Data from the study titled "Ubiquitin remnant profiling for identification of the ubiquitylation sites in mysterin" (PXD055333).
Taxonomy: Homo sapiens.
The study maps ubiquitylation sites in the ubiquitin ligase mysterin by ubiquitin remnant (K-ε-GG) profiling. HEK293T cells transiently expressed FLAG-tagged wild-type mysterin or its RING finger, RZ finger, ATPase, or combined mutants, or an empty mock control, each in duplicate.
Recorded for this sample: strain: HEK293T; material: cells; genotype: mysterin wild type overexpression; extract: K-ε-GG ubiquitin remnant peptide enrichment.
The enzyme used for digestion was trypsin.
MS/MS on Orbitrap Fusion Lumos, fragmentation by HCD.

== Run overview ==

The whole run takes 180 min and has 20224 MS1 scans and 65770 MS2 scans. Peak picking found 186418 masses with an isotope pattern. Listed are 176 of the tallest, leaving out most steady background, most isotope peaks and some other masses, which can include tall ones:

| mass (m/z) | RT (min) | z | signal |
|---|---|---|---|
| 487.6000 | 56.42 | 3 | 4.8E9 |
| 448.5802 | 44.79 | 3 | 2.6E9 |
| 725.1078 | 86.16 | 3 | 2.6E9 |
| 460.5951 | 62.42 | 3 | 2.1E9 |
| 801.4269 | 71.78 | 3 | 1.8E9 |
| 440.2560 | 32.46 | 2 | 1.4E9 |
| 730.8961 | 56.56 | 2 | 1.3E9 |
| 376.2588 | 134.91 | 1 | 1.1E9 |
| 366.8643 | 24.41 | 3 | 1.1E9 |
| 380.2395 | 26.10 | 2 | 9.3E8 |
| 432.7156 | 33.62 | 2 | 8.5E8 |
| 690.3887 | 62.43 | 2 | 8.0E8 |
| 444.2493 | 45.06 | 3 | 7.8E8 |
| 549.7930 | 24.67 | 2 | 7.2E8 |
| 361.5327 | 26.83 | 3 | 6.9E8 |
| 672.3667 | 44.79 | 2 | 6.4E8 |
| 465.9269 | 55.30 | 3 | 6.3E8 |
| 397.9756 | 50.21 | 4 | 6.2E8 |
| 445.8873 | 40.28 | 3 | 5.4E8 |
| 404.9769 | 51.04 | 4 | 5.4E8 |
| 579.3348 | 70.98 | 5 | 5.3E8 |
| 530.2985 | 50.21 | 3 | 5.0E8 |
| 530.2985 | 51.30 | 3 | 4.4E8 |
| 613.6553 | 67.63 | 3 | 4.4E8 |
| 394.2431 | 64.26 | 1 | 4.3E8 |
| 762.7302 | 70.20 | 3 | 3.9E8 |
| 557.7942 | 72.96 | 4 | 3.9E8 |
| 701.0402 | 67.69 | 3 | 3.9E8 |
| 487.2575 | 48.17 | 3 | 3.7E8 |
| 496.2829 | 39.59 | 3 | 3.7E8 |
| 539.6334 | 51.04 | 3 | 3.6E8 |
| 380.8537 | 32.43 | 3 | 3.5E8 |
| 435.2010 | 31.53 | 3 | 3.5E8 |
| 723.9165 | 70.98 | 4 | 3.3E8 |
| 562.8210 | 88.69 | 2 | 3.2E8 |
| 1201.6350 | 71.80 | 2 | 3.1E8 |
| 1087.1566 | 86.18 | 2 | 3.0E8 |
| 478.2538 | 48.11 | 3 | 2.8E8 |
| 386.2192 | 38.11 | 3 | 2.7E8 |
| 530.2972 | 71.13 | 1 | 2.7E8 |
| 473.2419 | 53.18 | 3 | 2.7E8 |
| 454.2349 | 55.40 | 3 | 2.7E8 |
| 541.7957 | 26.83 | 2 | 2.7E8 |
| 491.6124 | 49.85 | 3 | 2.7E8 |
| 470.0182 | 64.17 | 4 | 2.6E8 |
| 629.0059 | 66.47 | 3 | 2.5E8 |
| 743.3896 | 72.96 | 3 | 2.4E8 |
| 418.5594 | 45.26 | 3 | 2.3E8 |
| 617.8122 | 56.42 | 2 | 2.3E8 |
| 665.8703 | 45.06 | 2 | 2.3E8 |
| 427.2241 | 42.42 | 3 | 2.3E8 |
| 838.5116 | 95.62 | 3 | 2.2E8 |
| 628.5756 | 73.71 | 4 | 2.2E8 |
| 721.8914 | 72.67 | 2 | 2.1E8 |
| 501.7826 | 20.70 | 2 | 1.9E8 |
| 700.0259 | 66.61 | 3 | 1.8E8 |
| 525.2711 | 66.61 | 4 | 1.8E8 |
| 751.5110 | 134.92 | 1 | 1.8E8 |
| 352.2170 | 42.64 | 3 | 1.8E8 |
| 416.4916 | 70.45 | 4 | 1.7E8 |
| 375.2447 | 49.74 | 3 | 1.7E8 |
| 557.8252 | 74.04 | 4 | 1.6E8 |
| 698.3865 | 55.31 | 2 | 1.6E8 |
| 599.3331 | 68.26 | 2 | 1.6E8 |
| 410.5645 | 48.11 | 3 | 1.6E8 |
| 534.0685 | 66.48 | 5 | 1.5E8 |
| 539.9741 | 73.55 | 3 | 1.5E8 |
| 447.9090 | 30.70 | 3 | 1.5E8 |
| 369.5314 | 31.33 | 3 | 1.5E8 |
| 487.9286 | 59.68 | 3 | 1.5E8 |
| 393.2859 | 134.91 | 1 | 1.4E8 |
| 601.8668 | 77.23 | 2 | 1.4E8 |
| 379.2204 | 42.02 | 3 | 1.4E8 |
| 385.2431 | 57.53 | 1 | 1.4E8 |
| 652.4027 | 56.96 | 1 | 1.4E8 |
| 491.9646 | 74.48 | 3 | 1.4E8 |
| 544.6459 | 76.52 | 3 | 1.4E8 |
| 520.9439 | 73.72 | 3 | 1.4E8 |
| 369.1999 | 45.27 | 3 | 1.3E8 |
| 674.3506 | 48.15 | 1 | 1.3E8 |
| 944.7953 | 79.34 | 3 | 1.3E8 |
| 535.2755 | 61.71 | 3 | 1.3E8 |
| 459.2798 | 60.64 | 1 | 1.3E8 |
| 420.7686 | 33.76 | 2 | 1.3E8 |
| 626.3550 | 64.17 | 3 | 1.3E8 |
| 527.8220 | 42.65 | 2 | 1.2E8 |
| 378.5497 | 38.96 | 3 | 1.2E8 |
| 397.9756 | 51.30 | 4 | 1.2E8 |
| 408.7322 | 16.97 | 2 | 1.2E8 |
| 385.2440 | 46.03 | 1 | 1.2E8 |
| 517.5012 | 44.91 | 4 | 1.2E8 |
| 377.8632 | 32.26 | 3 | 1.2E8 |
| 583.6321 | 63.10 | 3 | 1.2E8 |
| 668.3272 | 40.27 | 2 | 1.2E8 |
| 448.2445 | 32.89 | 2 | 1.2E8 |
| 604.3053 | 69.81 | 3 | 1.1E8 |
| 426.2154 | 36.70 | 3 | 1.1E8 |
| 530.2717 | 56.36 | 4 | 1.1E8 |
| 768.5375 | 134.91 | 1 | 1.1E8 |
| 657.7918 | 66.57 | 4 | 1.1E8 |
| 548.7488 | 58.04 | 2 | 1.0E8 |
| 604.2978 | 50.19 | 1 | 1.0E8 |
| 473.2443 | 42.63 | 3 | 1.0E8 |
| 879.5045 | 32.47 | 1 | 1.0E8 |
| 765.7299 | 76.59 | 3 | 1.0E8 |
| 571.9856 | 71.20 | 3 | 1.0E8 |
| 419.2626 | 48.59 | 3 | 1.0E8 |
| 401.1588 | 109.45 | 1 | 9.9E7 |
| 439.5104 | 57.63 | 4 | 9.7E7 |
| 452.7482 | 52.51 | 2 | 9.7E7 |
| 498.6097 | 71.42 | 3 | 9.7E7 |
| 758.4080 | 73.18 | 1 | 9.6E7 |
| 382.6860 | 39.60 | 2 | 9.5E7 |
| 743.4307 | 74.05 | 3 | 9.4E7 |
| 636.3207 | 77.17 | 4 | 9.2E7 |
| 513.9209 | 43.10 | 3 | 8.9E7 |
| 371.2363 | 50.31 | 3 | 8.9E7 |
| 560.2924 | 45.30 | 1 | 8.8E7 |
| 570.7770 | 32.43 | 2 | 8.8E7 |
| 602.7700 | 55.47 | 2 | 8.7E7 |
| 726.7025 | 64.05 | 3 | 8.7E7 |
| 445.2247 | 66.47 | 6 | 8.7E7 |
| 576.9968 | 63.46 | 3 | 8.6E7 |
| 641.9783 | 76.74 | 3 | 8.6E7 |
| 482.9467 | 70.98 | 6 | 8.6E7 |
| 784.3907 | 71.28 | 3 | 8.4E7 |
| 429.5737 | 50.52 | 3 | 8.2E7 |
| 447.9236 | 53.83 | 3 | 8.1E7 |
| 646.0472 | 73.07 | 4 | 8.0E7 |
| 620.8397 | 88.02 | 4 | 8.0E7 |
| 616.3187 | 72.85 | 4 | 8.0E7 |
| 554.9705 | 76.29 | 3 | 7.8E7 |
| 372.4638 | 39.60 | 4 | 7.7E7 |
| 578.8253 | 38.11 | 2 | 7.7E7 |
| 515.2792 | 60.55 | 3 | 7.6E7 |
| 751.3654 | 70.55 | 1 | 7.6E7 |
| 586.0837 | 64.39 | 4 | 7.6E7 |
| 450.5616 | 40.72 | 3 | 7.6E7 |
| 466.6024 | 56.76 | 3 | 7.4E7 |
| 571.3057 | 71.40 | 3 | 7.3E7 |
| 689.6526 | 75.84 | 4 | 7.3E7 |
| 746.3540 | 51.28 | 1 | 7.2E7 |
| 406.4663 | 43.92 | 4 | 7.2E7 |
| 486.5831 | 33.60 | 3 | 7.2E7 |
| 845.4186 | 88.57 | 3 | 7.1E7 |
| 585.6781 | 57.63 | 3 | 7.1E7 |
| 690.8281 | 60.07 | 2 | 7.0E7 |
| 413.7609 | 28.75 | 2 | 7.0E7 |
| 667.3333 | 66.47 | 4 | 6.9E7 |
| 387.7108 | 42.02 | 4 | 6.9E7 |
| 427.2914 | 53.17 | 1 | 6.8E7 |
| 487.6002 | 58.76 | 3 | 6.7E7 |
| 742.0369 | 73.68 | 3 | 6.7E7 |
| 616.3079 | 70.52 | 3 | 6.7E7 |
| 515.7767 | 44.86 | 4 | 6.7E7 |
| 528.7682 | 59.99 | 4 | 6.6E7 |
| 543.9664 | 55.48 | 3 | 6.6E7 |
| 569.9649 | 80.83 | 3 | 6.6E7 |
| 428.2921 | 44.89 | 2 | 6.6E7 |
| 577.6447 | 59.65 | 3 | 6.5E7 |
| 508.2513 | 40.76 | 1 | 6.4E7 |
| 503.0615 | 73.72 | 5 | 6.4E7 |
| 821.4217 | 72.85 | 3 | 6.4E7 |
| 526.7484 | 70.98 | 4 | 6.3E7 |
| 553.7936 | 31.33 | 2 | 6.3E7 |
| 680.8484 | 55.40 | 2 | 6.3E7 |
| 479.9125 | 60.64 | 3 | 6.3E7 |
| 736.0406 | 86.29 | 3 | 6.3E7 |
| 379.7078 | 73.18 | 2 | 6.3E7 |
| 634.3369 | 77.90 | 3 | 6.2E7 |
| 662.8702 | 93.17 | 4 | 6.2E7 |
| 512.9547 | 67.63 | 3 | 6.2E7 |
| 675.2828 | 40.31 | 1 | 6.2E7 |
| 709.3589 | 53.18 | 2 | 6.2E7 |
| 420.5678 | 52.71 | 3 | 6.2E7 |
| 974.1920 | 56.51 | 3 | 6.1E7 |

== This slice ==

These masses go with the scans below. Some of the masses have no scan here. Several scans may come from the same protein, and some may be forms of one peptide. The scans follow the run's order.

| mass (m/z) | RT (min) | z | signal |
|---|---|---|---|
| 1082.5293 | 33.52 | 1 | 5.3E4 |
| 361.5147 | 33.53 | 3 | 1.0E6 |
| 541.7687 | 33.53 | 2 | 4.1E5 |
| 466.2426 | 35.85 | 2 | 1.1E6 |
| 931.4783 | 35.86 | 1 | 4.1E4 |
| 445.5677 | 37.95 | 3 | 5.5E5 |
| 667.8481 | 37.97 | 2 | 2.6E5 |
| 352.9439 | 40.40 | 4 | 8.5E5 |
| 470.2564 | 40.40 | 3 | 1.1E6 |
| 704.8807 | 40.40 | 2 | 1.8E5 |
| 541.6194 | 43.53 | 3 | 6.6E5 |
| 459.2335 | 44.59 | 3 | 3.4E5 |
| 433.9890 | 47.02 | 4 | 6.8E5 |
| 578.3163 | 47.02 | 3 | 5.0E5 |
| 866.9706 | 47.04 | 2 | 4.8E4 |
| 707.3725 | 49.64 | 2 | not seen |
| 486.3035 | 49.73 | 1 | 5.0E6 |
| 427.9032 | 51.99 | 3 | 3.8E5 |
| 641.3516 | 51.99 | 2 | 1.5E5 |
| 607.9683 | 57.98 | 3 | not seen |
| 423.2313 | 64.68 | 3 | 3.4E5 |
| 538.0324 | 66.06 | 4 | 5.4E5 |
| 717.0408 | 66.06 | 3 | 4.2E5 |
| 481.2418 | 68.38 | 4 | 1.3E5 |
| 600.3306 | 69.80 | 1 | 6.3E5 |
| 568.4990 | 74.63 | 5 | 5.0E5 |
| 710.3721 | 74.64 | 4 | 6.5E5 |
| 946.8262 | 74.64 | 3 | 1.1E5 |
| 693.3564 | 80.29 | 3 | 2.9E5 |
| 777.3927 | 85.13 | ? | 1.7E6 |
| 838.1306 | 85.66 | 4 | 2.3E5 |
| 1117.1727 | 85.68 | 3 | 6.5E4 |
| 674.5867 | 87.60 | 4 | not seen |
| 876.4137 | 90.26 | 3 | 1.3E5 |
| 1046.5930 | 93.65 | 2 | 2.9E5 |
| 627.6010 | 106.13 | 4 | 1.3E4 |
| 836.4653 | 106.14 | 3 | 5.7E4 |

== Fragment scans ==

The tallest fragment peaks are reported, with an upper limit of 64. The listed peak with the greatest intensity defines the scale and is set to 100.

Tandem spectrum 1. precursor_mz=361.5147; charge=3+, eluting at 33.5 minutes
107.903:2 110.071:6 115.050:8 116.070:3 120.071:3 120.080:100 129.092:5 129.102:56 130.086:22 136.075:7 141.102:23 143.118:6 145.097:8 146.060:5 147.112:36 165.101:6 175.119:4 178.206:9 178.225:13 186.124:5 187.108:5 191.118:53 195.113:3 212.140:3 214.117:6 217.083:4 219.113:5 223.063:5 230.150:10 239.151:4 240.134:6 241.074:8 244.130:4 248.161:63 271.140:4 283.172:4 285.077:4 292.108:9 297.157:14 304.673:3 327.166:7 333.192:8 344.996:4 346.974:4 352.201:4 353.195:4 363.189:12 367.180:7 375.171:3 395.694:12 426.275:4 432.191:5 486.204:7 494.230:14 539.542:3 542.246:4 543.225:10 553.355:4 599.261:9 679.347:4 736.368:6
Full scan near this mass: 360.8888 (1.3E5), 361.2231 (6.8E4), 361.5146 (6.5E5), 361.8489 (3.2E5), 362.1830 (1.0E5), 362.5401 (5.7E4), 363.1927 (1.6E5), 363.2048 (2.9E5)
Peaks accounted for: 147.112 = y1, 248.161 = y2, 363.189 = y3, 494.230 = y4, 736.368 = y5, 219.113 = b2, 129.102 = y1-H2O, 130.086 = y1-NH3, 230.150 = y2-H2O, 116.070 = y2-NH3++, 191.118 = a2, 217.083 = int. DT, 120.080 = immonium F
First choice: AFQK(gg)MDTK (confidence 99%)
Source protein: Splicing factor 3B subunit 6 (SF3B6, Q9Y3B4)

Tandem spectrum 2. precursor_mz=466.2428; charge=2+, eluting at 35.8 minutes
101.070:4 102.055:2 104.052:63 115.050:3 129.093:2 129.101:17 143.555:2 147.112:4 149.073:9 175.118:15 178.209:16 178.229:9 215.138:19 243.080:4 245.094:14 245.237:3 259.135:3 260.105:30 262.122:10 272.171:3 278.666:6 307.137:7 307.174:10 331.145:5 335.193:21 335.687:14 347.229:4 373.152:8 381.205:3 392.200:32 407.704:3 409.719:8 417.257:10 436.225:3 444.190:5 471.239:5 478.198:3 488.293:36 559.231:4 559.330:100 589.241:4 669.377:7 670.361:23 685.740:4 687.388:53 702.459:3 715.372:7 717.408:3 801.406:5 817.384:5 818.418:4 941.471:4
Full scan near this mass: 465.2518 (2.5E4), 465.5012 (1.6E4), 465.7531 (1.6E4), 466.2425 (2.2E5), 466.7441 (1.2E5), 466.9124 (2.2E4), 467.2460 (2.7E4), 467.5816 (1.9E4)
Peaks accounted for: 175.118 = y1, 417.257 = y2, 488.293 = y3, 559.330 = y4, 687.388 = y5, 818.418 = y6, 409.719 = y6++, 245.094 = b2, 373.152 = b3, 444.190 = b4, 670.361 = y5-NH3, 335.687 = y5-NH3++, 801.406 = y6-NH3, 260.105 = int. MQ, 331.145 = int. MQA, 101.070 = immonium Q, 104.052 = immonium M
First choice: (ac)-AMQAAK(gg)R (confidence 99%)
Source protein: Splicing factor 3B subunit 6 (SF3B6, Q9Y3B4)

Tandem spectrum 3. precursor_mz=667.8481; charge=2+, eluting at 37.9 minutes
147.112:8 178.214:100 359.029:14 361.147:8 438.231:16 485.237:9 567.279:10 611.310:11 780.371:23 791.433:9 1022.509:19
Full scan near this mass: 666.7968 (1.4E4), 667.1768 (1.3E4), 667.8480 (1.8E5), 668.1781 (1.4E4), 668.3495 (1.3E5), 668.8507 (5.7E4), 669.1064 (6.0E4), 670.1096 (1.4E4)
Peaks accounted for: 147.112 = y1, 438.231 = y3, 780.371 = y6, 1022.509 = y7, 611.310 = y9++, 567.279 = y8-NH3++
First choice: LAQK(gg)NPMYQK (confidence 99%)
Source protein: Splicing factor, proline- and glutamine-rich (SFPQ, P23246)

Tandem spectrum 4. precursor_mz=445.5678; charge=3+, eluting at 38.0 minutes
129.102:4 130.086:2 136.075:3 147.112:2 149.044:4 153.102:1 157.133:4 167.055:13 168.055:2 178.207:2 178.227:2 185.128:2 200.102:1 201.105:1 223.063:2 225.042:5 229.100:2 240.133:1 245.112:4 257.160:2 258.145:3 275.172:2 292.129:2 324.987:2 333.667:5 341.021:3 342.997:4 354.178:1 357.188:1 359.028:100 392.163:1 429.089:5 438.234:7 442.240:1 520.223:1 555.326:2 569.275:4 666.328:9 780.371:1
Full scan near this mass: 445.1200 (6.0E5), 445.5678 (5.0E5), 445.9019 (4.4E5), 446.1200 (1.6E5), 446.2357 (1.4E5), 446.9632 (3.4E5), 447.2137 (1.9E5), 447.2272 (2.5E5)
The same neutral mass as scan 3, at another charge and at about the same time. Shared peaks include that scan's y1, y3 and y6.
Peaks accounted for: 147.112 = y1, 275.172 = y2, 438.234 = y3, 569.275 = y4, 666.328 = y5, 333.667 = y5++, 780.371 = y6, 185.128 = b2, 555.326 = b4, 129.102 = y1-H2O, 130.086 = y1-NH3, 257.160 = y2-H2O, 258.145 = y2-NH3, 157.133 = a2, 392.163 = int. PMY, 442.240 = int. AQK(gg), 520.223 = int. PMYQ, 136.075 = immonium Y
First choice: LAQK(gg)NPMYQK (confidence 99%)
Source protein: Splicing factor, proline- and glutamine-rich (SFPQ, P23246)

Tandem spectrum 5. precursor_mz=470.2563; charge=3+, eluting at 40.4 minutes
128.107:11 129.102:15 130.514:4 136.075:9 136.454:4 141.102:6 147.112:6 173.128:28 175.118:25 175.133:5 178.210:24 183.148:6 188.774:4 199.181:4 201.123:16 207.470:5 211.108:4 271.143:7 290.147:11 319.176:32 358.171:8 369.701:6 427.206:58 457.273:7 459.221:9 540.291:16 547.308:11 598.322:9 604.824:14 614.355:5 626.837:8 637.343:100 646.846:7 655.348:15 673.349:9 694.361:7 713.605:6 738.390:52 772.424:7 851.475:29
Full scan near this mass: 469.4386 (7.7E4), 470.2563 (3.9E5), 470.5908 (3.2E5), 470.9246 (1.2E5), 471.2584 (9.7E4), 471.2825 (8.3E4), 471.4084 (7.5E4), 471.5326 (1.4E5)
Peaks accounted for: 175.118 = y1, 290.147 = y2, 427.206 = y3, 540.291 = y4, 637.343 = y5, 319.176 = y5++, 738.390 = y6, 369.701 = y6++, 851.475 = y7, 547.308 = y8++, 604.824 = y9++, 655.348 = y10++, 201.123 = b2, 772.424 = b6, 173.128 = a2, 358.171 = int. DK(gg), 459.221 = int. TDK(gg)
First choice: VTDK(gg)LTPIHDR (confidence 99%)
Source protein: Proteasome subunit beta type-6 (PSMB6, P28072)

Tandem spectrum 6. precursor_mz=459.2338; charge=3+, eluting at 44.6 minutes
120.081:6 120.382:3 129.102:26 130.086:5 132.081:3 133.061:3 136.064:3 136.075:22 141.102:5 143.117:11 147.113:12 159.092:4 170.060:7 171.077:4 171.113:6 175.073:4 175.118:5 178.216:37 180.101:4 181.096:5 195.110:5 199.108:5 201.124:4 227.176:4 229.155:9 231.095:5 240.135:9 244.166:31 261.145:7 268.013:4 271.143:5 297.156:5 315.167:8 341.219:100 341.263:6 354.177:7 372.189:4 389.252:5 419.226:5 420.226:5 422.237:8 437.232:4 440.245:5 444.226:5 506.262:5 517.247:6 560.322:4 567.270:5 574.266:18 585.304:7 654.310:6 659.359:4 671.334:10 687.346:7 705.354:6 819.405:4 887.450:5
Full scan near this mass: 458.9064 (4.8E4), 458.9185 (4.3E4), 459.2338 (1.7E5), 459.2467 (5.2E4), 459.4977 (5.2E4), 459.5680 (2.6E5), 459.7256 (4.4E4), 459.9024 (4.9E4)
Peaks accounted for: 147.113 = y1, 244.166 = y2, 341.219 = y3, 171.113 = y3++, 671.334 = y6, 372.189 = b2, 705.354 = b5, 819.405 = b6, 129.102 = y1-H2O, 130.086 = y1-NH3, 654.310 = y6-NH3, 354.177 = b2-H2O, 574.266 = b4-H2O, 687.346 = b5-H2O, 136.075 = immonium Y
First choice: EK(gg)YGINTDPPK (confidence 99%)
Source protein: Splicing factor 3B subunit 6 (SF3B6, Q9Y3B4)

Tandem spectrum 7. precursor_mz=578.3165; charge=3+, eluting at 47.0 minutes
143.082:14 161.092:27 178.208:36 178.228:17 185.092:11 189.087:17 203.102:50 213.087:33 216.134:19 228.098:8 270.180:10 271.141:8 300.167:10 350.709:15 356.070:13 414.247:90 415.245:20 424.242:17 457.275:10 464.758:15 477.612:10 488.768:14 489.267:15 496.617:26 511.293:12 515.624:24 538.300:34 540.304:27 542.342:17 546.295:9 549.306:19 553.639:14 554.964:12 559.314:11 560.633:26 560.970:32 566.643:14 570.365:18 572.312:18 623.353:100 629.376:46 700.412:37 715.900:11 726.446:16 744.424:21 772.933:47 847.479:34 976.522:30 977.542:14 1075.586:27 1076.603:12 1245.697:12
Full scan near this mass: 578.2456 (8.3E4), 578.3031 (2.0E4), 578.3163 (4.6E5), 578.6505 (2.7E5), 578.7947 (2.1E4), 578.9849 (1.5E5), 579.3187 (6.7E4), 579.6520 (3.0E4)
Peaks accounted for: 414.247 = y4, 542.342 = y5, 629.376 = y6, 700.412 = y7, 350.709 = y7++, 847.479 = y8, 424.242 = y8++, 976.522 = y9, 488.768 = y9++, 1075.586 = y10, 538.300 = y10++, 1245.697 = y12, 623.353 = y12++, 744.424 = y13++, 496.617 = y13+++, 772.933 = y14++, 515.624 = y14+++, 549.306 = y15+++, 189.087 = b2, 300.167 = y3-NH3, 228.098 = b3-H2O, 161.092 = a2, 572.312 = parent-H2O+++, 143.082 = int. AA, 216.134 = int. SK, 270.180 = int. GIV, 489.267 = y9++ iso1
First choice: STGK(gg)GIVEFASKPAAR (confidence 99%)
Source protein: Splicing factor, proline- and glutamine-rich (SFPQ, P23246)

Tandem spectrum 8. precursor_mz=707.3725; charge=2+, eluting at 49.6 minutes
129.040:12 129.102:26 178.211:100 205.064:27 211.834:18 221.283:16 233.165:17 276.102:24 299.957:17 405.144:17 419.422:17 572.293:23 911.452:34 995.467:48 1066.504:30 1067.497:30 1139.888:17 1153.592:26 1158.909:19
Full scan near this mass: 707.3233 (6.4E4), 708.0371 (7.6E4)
Peaks accounted for: 911.452 = y8, 1153.592 = y9, 1067.497 = b8, 129.102 = y1-H2O, 233.165 = a2
First choice: FIK(gg)GTDYQLSK (confidence 90%)
Source protein: Tyrosine--tRNA ligase, cytoplasmic (YARS1, P54577)

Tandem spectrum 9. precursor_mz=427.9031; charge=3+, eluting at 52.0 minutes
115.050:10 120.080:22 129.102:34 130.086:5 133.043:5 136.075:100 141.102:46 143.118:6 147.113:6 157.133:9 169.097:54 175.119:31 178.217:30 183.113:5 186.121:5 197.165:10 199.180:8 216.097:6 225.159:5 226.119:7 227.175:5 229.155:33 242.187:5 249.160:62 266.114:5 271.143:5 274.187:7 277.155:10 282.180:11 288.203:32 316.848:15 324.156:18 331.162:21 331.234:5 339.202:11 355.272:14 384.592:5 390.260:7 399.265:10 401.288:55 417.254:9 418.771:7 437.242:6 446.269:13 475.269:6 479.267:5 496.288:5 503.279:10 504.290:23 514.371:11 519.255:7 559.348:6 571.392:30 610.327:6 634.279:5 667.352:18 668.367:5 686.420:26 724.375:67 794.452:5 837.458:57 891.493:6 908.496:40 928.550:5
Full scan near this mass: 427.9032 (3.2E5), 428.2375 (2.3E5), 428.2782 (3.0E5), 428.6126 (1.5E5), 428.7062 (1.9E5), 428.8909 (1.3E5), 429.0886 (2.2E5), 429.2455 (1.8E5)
Peaks accounted for: 175.119 = y1, 417.254 = y2, 504.290 = y3, 667.352 = y4, 724.375 = y5, 837.458 = y6, 908.496 = y7, 503.279 = y8++, 277.155 = b2, 249.160 = a2, 282.180 = int. LPA, 339.202 = int. PALG, 136.075 = immonium Y
First choice: YLPALGYSK(gg)R (confidence 99%)
Source protein: Tyrosine--tRNA ligase, cytoplasmic (YARS1, P54577)

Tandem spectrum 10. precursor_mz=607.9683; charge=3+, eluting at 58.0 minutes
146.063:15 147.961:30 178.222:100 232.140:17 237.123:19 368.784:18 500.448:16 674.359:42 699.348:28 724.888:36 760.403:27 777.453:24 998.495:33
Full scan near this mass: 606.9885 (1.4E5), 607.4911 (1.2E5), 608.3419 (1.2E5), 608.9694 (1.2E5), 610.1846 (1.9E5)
Peaks accounted for: 674.359 = y11++, 724.888 = y12++, 760.403 = y13++, 146.063 = a1
First choice: (ac)-MEATGTDEVDKLK(gg)TK (confidence 25%); or (ac)-MEATGTDEVDKLKTK(gg) (confidence 20%); or (ac)-MEATGTDEVDK(gg)LKTK (confidence 15%)
The site of the modification is ambiguous.
Source protein: Cysteine protease ATG4C (ATG4C, Q96DT6), if the peptide is right

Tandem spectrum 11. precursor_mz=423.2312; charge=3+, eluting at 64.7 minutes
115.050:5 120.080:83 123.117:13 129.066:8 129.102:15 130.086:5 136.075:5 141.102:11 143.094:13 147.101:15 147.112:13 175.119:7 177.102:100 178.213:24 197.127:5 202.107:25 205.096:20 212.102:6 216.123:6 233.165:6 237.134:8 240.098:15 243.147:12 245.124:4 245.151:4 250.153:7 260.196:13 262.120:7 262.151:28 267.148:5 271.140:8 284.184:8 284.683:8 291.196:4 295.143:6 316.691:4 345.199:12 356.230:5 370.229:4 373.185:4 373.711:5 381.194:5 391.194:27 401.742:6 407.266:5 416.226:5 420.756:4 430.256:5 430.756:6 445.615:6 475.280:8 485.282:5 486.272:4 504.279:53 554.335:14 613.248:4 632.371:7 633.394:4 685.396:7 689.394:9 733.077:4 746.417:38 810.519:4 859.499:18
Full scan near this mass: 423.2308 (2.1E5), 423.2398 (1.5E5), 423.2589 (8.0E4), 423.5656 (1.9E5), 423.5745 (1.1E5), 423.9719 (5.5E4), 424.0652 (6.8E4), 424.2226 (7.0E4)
Peaks accounted for: 175.119 = y1, 262.151 = y2, 391.194 = y3, 504.279 = y4, 746.417 = y5, 373.711 = y5++, 859.499 = y6, 430.256 = y6++, 205.096 = b2, 262.120 = b3, 245.124 = y2-NH3, 373.185 = y3-H2O, 486.272 = y4-H2O, 177.102 = a2, 356.230 = int. IK(gg), 120.080 = immonium F, 430.756 = y6++ iso1
First choice: GFGFIK(gg)LESR (confidence 99%)
Source protein: Splicing factor, proline- and glutamine-rich (SFPQ, P23246)

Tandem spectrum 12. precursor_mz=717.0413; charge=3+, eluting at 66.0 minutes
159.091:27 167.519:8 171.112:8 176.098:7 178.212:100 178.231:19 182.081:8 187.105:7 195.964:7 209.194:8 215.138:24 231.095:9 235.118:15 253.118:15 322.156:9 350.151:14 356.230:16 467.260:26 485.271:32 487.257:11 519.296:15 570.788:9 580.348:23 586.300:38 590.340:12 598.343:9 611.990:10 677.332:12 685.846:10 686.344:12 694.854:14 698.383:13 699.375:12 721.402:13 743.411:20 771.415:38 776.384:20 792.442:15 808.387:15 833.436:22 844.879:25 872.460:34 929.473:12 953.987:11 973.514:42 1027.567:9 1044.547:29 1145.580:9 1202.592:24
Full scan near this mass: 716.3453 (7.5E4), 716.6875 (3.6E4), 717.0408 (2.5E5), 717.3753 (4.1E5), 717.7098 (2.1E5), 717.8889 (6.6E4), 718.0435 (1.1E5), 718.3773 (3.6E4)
Peaks accounted for: 182.081 = y1, 253.118 = y2, 586.300 = y5, 771.415 = y7, 872.460 = y8, 973.514 = y9, 487.257 = y9++, 1044.547 = y10, 1145.580 = y11, 694.854 = y13++, 776.384 = y14++, 953.987 = y16++, 485.271 = b3, 685.846 = y13-H2O++, 686.344 = y13-NH3++, 467.260 = b3-H2O, 580.348 = b4-H2O, 743.411 = b5-H2O, 215.138 = a2, 171.112 = int. VA, 235.118 = int. PH, 322.156 = int. YW-CO, 350.151 = int. YW, 356.230 = int. LK(gg), 519.296 = int. K(gg)IY, 159.091 = immonium W
First choice: ELK(gg)IYWGTATTGKPHVAY (confidence 99%)
Source protein: Tyrosine--tRNA ligase, cytoplasmic (YARS1, P54577)

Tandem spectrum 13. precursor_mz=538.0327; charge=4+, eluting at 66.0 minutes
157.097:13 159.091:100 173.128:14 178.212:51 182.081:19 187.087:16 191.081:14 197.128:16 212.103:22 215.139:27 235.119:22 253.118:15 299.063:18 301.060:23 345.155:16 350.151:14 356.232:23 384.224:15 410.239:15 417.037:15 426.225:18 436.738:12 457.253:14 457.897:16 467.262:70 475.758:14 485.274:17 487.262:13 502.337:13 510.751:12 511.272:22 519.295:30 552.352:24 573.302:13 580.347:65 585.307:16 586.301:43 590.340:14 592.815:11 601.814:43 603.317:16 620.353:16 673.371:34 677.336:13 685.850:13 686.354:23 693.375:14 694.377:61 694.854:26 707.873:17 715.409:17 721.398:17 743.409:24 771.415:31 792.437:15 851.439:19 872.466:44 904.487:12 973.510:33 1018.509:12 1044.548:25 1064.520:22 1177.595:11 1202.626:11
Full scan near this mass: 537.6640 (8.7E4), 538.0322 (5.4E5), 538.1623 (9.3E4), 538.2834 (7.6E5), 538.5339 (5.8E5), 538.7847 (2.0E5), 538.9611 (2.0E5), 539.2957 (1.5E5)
Same neutral mass as scan 12, in a different charge state and at about the same time. The peaks in common include that scan's y2, y5, y7, y8, y9, y9++, y10 and y13++.
Peaks accounted for: 182.081 = y1, 253.118 = y2, 586.301 = y5, 771.415 = y7, 872.466 = y8, 436.738 = y8++, 973.510 = y9, 487.262 = y9++, 1044.548 = y10, 573.302 = y11++, 1202.626 = y12, 601.814 = y12++, 694.854 = y13++, 485.274 = b3, 592.815 = y12-H2O++, 685.850 = y13-H2O++, 467.262 = b3-H2O, 580.347 = b4-H2O, 743.409 = b5-H2O, 215.139 = a2, 235.119 = int. PH, 345.155 = int. WGT, 350.151 = int. YW, 356.232 = int. LK(gg), 384.224 = int. TGKP, 519.295 = int. K(gg)IY, 159.091 = immonium W
First choice: ELK(gg)IYWGTATTGKPHVAY (confidence 99%)
Source protein: Tyrosine--tRNA ligase, cytoplasmic (YARS1, P54577)

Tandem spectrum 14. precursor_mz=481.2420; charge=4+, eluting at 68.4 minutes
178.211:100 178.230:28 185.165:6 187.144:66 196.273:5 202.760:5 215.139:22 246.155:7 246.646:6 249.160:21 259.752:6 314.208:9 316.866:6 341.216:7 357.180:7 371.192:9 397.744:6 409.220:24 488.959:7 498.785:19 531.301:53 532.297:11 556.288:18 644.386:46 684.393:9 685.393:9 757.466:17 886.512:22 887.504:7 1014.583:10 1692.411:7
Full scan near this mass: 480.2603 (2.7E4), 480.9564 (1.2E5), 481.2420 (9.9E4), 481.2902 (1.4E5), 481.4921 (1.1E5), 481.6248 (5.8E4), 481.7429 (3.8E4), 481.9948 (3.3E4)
Peaks accounted for: 246.155 = y2, 409.220 = y3, 556.288 = y4, 684.393 = y5, 249.160 = a2
First choice: YIDDK(gg)DVFQKFYAR (confidence 65%); or YIDDKDVFQK(gg)FYAR (confidence 25%)
The site of the modification is ambiguous.
Source protein: Cullin-2 (CUL2, Q13617)

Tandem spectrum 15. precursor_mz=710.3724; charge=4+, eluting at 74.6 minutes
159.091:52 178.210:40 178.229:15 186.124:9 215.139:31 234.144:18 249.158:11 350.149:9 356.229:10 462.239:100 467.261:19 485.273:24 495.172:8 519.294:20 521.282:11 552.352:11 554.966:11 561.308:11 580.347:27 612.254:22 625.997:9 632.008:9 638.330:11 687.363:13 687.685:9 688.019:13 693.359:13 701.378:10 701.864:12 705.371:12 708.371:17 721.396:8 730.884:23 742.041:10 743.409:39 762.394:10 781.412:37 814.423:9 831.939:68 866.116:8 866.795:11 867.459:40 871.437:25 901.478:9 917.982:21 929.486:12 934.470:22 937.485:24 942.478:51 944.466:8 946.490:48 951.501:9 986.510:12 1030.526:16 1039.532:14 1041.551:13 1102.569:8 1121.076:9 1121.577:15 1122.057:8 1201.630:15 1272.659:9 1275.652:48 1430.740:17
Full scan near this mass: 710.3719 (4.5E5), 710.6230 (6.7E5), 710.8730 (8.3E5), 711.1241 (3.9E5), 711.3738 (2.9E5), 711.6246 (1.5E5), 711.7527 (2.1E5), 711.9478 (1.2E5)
Against scan 12, this peptide measures about 689.36 Da heavier. Recurring here: scan 12's b3. Shifted by that mass, divided by the ion's charge: that scan's y1 to 871.437 (y7 here), y2 to 942.478 (y8 here), y5 to 1275.652 (y11 here), y9++ to 831.939 (y15++ here), y13++ to 1039.532 (y19++ here).
Peaks accounted for: 234.144 = y2, 462.239 = y4, 561.308 = y5, 708.371 = y6, 871.437 = y7, 942.478 = y8, 1041.551 = y9, 521.282 = y9++, 1275.652 = y11, 638.330 = y11++, 730.884 = y13++, 781.412 = y14++, 831.939 = y15++, 554.966 = y15+++, 867.459 = y16++, 917.982 = y17++, 946.490 = y18++, 1039.532 = y19++, 693.359 = y19+++, 1121.076 = y20++, 866.116 = y22+++, 485.273 = b3, 937.485 = y18-H2O++, 1030.526 = y19-H2O++, 467.261 = b3-H2O, 580.347 = b4-H2O, 743.409 = b5-H2O, 929.486 = b6-H2O, 986.510 = b7-H2O, 215.139 = a2, 186.124 = int. GK, 350.149 = int. YW, 356.229 = int. LK(gg), 519.294 = int. K(gg)IY, 705.371 = int. K(gg)IYW, 159.091 = immonium W, 1121.577 = y20++ iso1
First choice: ELK(gg)IYWGTATTGKPHVAYFVPMSK (confidence 99%)
Source protein: Tyrosine--tRNA ligase, cytoplasmic (YARS1, P54577)

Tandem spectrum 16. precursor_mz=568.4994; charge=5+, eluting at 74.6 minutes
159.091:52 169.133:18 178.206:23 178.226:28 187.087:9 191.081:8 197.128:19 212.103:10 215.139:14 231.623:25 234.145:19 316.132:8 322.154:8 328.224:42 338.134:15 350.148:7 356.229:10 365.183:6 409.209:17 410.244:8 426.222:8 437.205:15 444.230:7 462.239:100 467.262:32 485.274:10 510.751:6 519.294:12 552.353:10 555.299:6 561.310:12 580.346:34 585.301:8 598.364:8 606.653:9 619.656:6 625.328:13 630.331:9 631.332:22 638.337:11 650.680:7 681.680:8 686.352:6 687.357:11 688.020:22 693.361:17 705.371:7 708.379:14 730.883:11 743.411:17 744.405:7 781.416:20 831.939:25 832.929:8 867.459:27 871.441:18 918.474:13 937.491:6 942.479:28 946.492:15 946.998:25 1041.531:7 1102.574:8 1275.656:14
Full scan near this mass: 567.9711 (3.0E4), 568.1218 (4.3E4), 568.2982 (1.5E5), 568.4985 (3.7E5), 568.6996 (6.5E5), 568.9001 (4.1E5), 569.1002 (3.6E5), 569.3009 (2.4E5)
The same neutral mass as scan 15, in a different charge state and at about the same time. The peaks in common include scan 15's y11, y11++, y13++, y14++, y15++, y16++, y18++ and y19+++.
Peaks accounted for: 234.145 = y2, 365.183 = y3, 462.239 = y4, 231.623 = y4++, 561.310 = y5, 708.379 = y6, 871.441 = y7, 942.479 = y8, 1275.656 = y11, 638.337 = y11++, 730.883 = y13++, 781.416 = y14++, 831.939 = y15++, 867.459 = y16++, 946.492 = y18++, 631.332 = y18+++, 693.361 = y19+++, 485.274 = b3, 598.364 = b4, 444.230 = y4-H2O, 937.491 = y18-H2O++, 467.262 = b3-H2O, 580.346 = b4-H2O, 743.411 = b5-H2O, 744.405 = b5-NH3, 630.331 = b10-H2O++, 215.139 = a2, 169.133 = int. VP-CO, 197.128 = int. VP, 316.132 = int. PMS, 322.154 = int. YW-CO, 350.148 = int. YW, 356.229 = int. LK(gg), 519.294 = int. K(gg)IY, 705.371 = int. K(gg)IYW, 159.091 = immonium W, 946.998 = y18++ iso1
First choice: ELK(gg)IYWGTATTGKPHVAYFVPMSK (confidence 99%)
Source protein: Tyrosine--tRNA ligase, cytoplasmic (YARS1, P54577)

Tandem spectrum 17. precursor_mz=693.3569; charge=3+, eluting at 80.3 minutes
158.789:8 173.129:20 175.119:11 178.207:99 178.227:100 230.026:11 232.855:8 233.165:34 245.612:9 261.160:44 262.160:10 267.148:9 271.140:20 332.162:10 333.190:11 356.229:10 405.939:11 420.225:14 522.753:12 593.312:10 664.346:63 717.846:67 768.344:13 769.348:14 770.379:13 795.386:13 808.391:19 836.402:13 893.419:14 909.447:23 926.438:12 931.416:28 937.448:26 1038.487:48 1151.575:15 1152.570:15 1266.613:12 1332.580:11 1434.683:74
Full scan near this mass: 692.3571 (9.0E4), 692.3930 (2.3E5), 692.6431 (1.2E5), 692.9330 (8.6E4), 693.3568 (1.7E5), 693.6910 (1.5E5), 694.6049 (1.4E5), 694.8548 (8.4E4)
Peaks accounted for: 175.119 = y1, 808.391 = y5, 937.448 = y6, 1038.487 = y7, 1151.575 = y8, 1266.613 = y9, 1434.683 = y11, 717.846 = y11++, 909.447 = y15++, 261.160 = b2, 233.165 = a2, 271.140 = int. VGN, 1152.570 = y8 iso1
First choice: LFVGNLPADITEDEFK(gg)R (confidence 99%)
Source protein: Splicing factor, proline- and glutamine-rich (SFPQ, P23246)

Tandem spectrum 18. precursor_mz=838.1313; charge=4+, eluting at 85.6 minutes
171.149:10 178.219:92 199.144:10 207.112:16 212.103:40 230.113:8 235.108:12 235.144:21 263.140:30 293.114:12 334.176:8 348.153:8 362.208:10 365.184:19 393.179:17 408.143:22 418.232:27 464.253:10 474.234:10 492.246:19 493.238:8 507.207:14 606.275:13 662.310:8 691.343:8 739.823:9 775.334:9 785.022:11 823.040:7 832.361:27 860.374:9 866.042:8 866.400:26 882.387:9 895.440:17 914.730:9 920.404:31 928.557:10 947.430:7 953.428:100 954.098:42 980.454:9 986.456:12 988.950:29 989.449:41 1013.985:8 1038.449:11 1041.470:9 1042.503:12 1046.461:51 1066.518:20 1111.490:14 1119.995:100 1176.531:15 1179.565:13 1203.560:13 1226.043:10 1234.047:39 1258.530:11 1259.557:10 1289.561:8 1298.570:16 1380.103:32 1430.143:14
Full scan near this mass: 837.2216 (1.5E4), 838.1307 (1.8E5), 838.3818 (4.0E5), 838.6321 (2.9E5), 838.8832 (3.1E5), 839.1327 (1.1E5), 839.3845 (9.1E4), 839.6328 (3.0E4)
Peaks accounted for: 662.310 = y5, 866.400 = y7, 953.428 = y8, 1066.518 = y9, 1203.560 = y10, 739.823 = y12++, 775.334 = y13++, 832.361 = y14++, 988.950 = y16++, 1046.461 = y17++, 1119.995 = y18++, 1176.531 = y19++, 1234.047 = y20++, 823.040 = y20+++, 1298.570 = y21++, 866.042 = y21+++, 1380.103 = y22++, 920.404 = y22+++, 986.456 = y24+++, 230.113 = b3, 393.179 = b4, 492.246 = b5, 1111.490 = y18-NH3++, 1289.561 = y21-H2O++, 212.103 = b3-H2O, 474.234 = b5-H2O, 980.454 = b9-H2O, 365.184 = a4, 464.253 = a5, 171.149 = int. VV-CO, 199.144 = int. VV, 207.112 = int. AY-CO, 235.108 = int. AY, 235.144 = int. YV-CO, 263.140 = int. YV, 293.114 = int. YE, 334.176 = int. AYV, 362.208 = int. YVV, 408.143 = int. YED, 507.207 = int. VYED, 989.449 = y16++ iso1
First choice: GTAYVVYEDIFDAK(gg)NAC(cam)DHLSGFNVC(cam)NR (confidence 99%)
Source protein: Splicing factor 3B subunit 6 (SF3B6, Q9Y3B4)

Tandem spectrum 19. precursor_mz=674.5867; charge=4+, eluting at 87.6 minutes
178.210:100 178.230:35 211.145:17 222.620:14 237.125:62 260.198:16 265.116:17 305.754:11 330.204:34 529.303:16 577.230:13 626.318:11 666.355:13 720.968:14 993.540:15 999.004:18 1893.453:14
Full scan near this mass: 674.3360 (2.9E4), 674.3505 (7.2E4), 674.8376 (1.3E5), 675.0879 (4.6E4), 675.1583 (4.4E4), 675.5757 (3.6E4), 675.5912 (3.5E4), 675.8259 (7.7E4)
Peaks accounted for: 260.198 = y2, 529.303 = y5, 666.355 = y6, 993.540 = y9, 999.004 = y17++, 265.116 = b2, 237.125 = a2
First choice: TYTAYVDLEK(gg)DFAAEVVHPGDLK (confidence 90%)
Source protein: Tyrosine--tRNA ligase, cytoplasmic (YARS1, P54577)

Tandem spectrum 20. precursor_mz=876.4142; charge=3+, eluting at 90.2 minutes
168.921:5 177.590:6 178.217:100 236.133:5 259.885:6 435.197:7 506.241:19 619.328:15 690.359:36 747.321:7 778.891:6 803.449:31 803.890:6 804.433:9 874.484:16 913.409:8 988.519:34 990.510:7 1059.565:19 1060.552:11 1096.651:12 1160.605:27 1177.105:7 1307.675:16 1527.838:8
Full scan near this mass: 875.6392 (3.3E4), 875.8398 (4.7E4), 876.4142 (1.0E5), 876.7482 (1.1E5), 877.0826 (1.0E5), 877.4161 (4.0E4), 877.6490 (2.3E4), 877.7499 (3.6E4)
Peaks accounted for: 435.197 = y3, 506.241 = y4, 619.328 = y5, 690.359 = y6, 803.449 = y7, 874.484 = y8, 988.519 = y9, 1059.565 = y10, 1160.605 = y11, 1307.675 = y12
First choice: EGMTK(gg)EEC(cam)LQFTANALALAMER (confidence 90%)
Source protein: Proteasome subunit beta type-6 (PSMB6, P28072)

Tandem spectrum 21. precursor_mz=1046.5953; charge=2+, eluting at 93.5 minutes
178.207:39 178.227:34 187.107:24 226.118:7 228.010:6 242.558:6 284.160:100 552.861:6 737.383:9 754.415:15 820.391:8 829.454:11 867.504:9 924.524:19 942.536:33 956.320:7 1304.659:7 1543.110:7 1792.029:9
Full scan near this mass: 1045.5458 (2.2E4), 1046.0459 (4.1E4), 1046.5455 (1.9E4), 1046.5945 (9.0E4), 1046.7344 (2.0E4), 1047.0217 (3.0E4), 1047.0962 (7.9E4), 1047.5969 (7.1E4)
Peaks accounted for: 187.107 = y2, 284.160 = y3, 754.415 = b7, 867.504 = b8, 924.524 = y17-NH3++, 737.383 = b7-NH3, 1792.029 = b16-NH3
First choice: QVLLGDQIPK(gg)FAVATLPPA (confidence 60%)
Source protein: Proteasome subunit beta type-6 (PSMB6, P28072), if the peptide is right

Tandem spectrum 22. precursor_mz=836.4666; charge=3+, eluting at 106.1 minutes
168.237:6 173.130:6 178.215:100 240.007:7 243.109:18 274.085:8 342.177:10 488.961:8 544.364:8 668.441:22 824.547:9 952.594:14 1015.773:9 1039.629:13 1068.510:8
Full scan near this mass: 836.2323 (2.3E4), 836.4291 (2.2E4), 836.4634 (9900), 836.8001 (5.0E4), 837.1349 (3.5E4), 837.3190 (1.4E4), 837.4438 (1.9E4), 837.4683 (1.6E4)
Peaks accounted for: 668.441 = y6, 952.594 = y10, 1039.629 = y11, 243.109 = b2, 342.177 = b3
First choice: NQVEDLLATLEK(gg)SGAGVPAVILR (confidence 90%)
Source protein: Nicastrin (NCSTN, Q92542)

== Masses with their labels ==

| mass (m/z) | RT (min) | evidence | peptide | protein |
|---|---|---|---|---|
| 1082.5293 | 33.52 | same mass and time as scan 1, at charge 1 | AFQK(gg)MDTK | SF3B6 |
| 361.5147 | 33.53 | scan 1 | AFQK(gg)MDTK | SF3B6 |
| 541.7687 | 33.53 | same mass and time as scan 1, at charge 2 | AFQK(gg)MDTK | SF3B6 |
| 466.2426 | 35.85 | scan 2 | (ac)-AMQAAK(gg)R | SF3B6 |
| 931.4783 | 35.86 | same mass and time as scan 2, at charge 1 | (ac)-AMQAAK(gg)R | SF3B6 |
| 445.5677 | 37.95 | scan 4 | LAQK(gg)NPMYQK | SFPQ |
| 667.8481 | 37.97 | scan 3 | LAQK(gg)NPMYQK | SFPQ |
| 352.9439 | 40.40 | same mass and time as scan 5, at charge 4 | VTDK(gg)LTPIHDR | PSMB6 |
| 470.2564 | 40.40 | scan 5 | VTDK(gg)LTPIHDR | PSMB6 |
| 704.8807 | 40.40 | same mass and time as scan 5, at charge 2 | VTDK(gg)LTPIHDR | PSMB6 |
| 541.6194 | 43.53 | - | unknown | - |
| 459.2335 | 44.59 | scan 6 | EK(gg)YGINTDPPK | SF3B6 |
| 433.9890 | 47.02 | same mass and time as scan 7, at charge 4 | STGK(gg)GIVEFASKPAAR | SFPQ |
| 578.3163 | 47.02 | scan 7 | STGK(gg)GIVEFASKPAAR | SFPQ |
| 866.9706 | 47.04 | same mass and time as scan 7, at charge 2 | STGK(gg)GIVEFASKPAAR | SFPQ |
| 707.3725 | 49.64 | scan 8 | FIK(gg)GTDYQLSK | YARS1 |
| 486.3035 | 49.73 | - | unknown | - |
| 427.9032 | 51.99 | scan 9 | YLPALGYSK(gg)R | YARS1 |
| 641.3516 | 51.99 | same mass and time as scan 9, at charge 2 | YLPALGYSK(gg)R | YARS1 |
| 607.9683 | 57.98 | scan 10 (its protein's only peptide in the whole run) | (ac)-MEATGTDEVDKLK(gg)TK (only a guess) | ATG4C, if the peptide is right (rests on one peptide) |
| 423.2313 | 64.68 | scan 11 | GFGFIK(gg)LESR | SFPQ |
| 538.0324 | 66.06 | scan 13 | ELK(gg)IYWGTATTGKPHVAY | YARS1 |
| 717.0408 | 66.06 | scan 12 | ELK(gg)IYWGTATTGKPHVAY | YARS1 |
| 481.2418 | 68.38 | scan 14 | YIDDK(gg)DVFQKFYAR (site uncertain) | CUL2 |
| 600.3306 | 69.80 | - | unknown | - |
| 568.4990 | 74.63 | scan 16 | ELK(gg)IYWGTATTGKPHVAYFVPMSK | YARS1 |
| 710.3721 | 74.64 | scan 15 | ELK(gg)IYWGTATTGKPHVAYFVPMSK | YARS1 |
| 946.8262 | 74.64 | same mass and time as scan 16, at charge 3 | ELK(gg)IYWGTATTGKPHVAYFVPMSK | YARS1 |
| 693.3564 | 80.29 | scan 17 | LFVGNLPADITEDEFK(gg)R | SFPQ |
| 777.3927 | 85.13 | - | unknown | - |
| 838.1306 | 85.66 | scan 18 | GTAYVVYEDIFDAK(gg)NAC(cam)DHLSGFNVC(cam)NR | SF3B6 |
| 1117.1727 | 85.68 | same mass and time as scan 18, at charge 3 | GTAYVVYEDIFDAK(gg)NAC(cam)DHLSGFNVC(cam)NR | SF3B6 |
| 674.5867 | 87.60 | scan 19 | TYTAYVDLEK(gg)DFAAEVVHPGDLK | YARS1 |
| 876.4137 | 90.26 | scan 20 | EGMTK(gg)EEC(cam)LQFTANALALAMER | PSMB6 |
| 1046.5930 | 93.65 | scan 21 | QVLLGDQIPK(gg)FAVATLPPA (uncertain) | PSMB6, if the peptide is right |
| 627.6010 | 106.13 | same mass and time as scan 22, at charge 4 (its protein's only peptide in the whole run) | NQVEDLLATLEK(gg)SGAGVPAVILR | NCSTN (rests on one peptide) |
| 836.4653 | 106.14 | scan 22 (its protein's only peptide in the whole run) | NQVEDLLATLEK(gg)SGAGVPAVILR | NCSTN (rests on one peptide) |

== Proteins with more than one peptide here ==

- Scans 1, 2, 6 and 18: 4 peptides of Splicing factor 3B subunit 6 (SF3B6, Q9Y3B4). These scans cover residues 2-8, 58-85, 97-104 and 115-125 of its 125 residues.
- Scans 3, 4, 7, 11 and 17: 4 peptides of Splicing factor, proline- and glutamine-rich (SFPQ, P23246). These scans cover residues 299-315, 333-342, 410-425 and 463-472 of its 707 residues.
- Scans 5 and 20: 2 peptides of Proteasome subunit beta type-6 (PSMB6, P28072). These scans cover residues 64-74 and 179-200 of its 239 residues. Scan 21 may belong here too.
- Scans 8, 9, 12, 13, 15, 16 and 19: 5 peptides of Tyrosine--tRNA ligase, cytoplasmic (YARS1, P54577). These scans cover residues 35-58, 117-127, 198-207 and 288-310 of its 528 residues.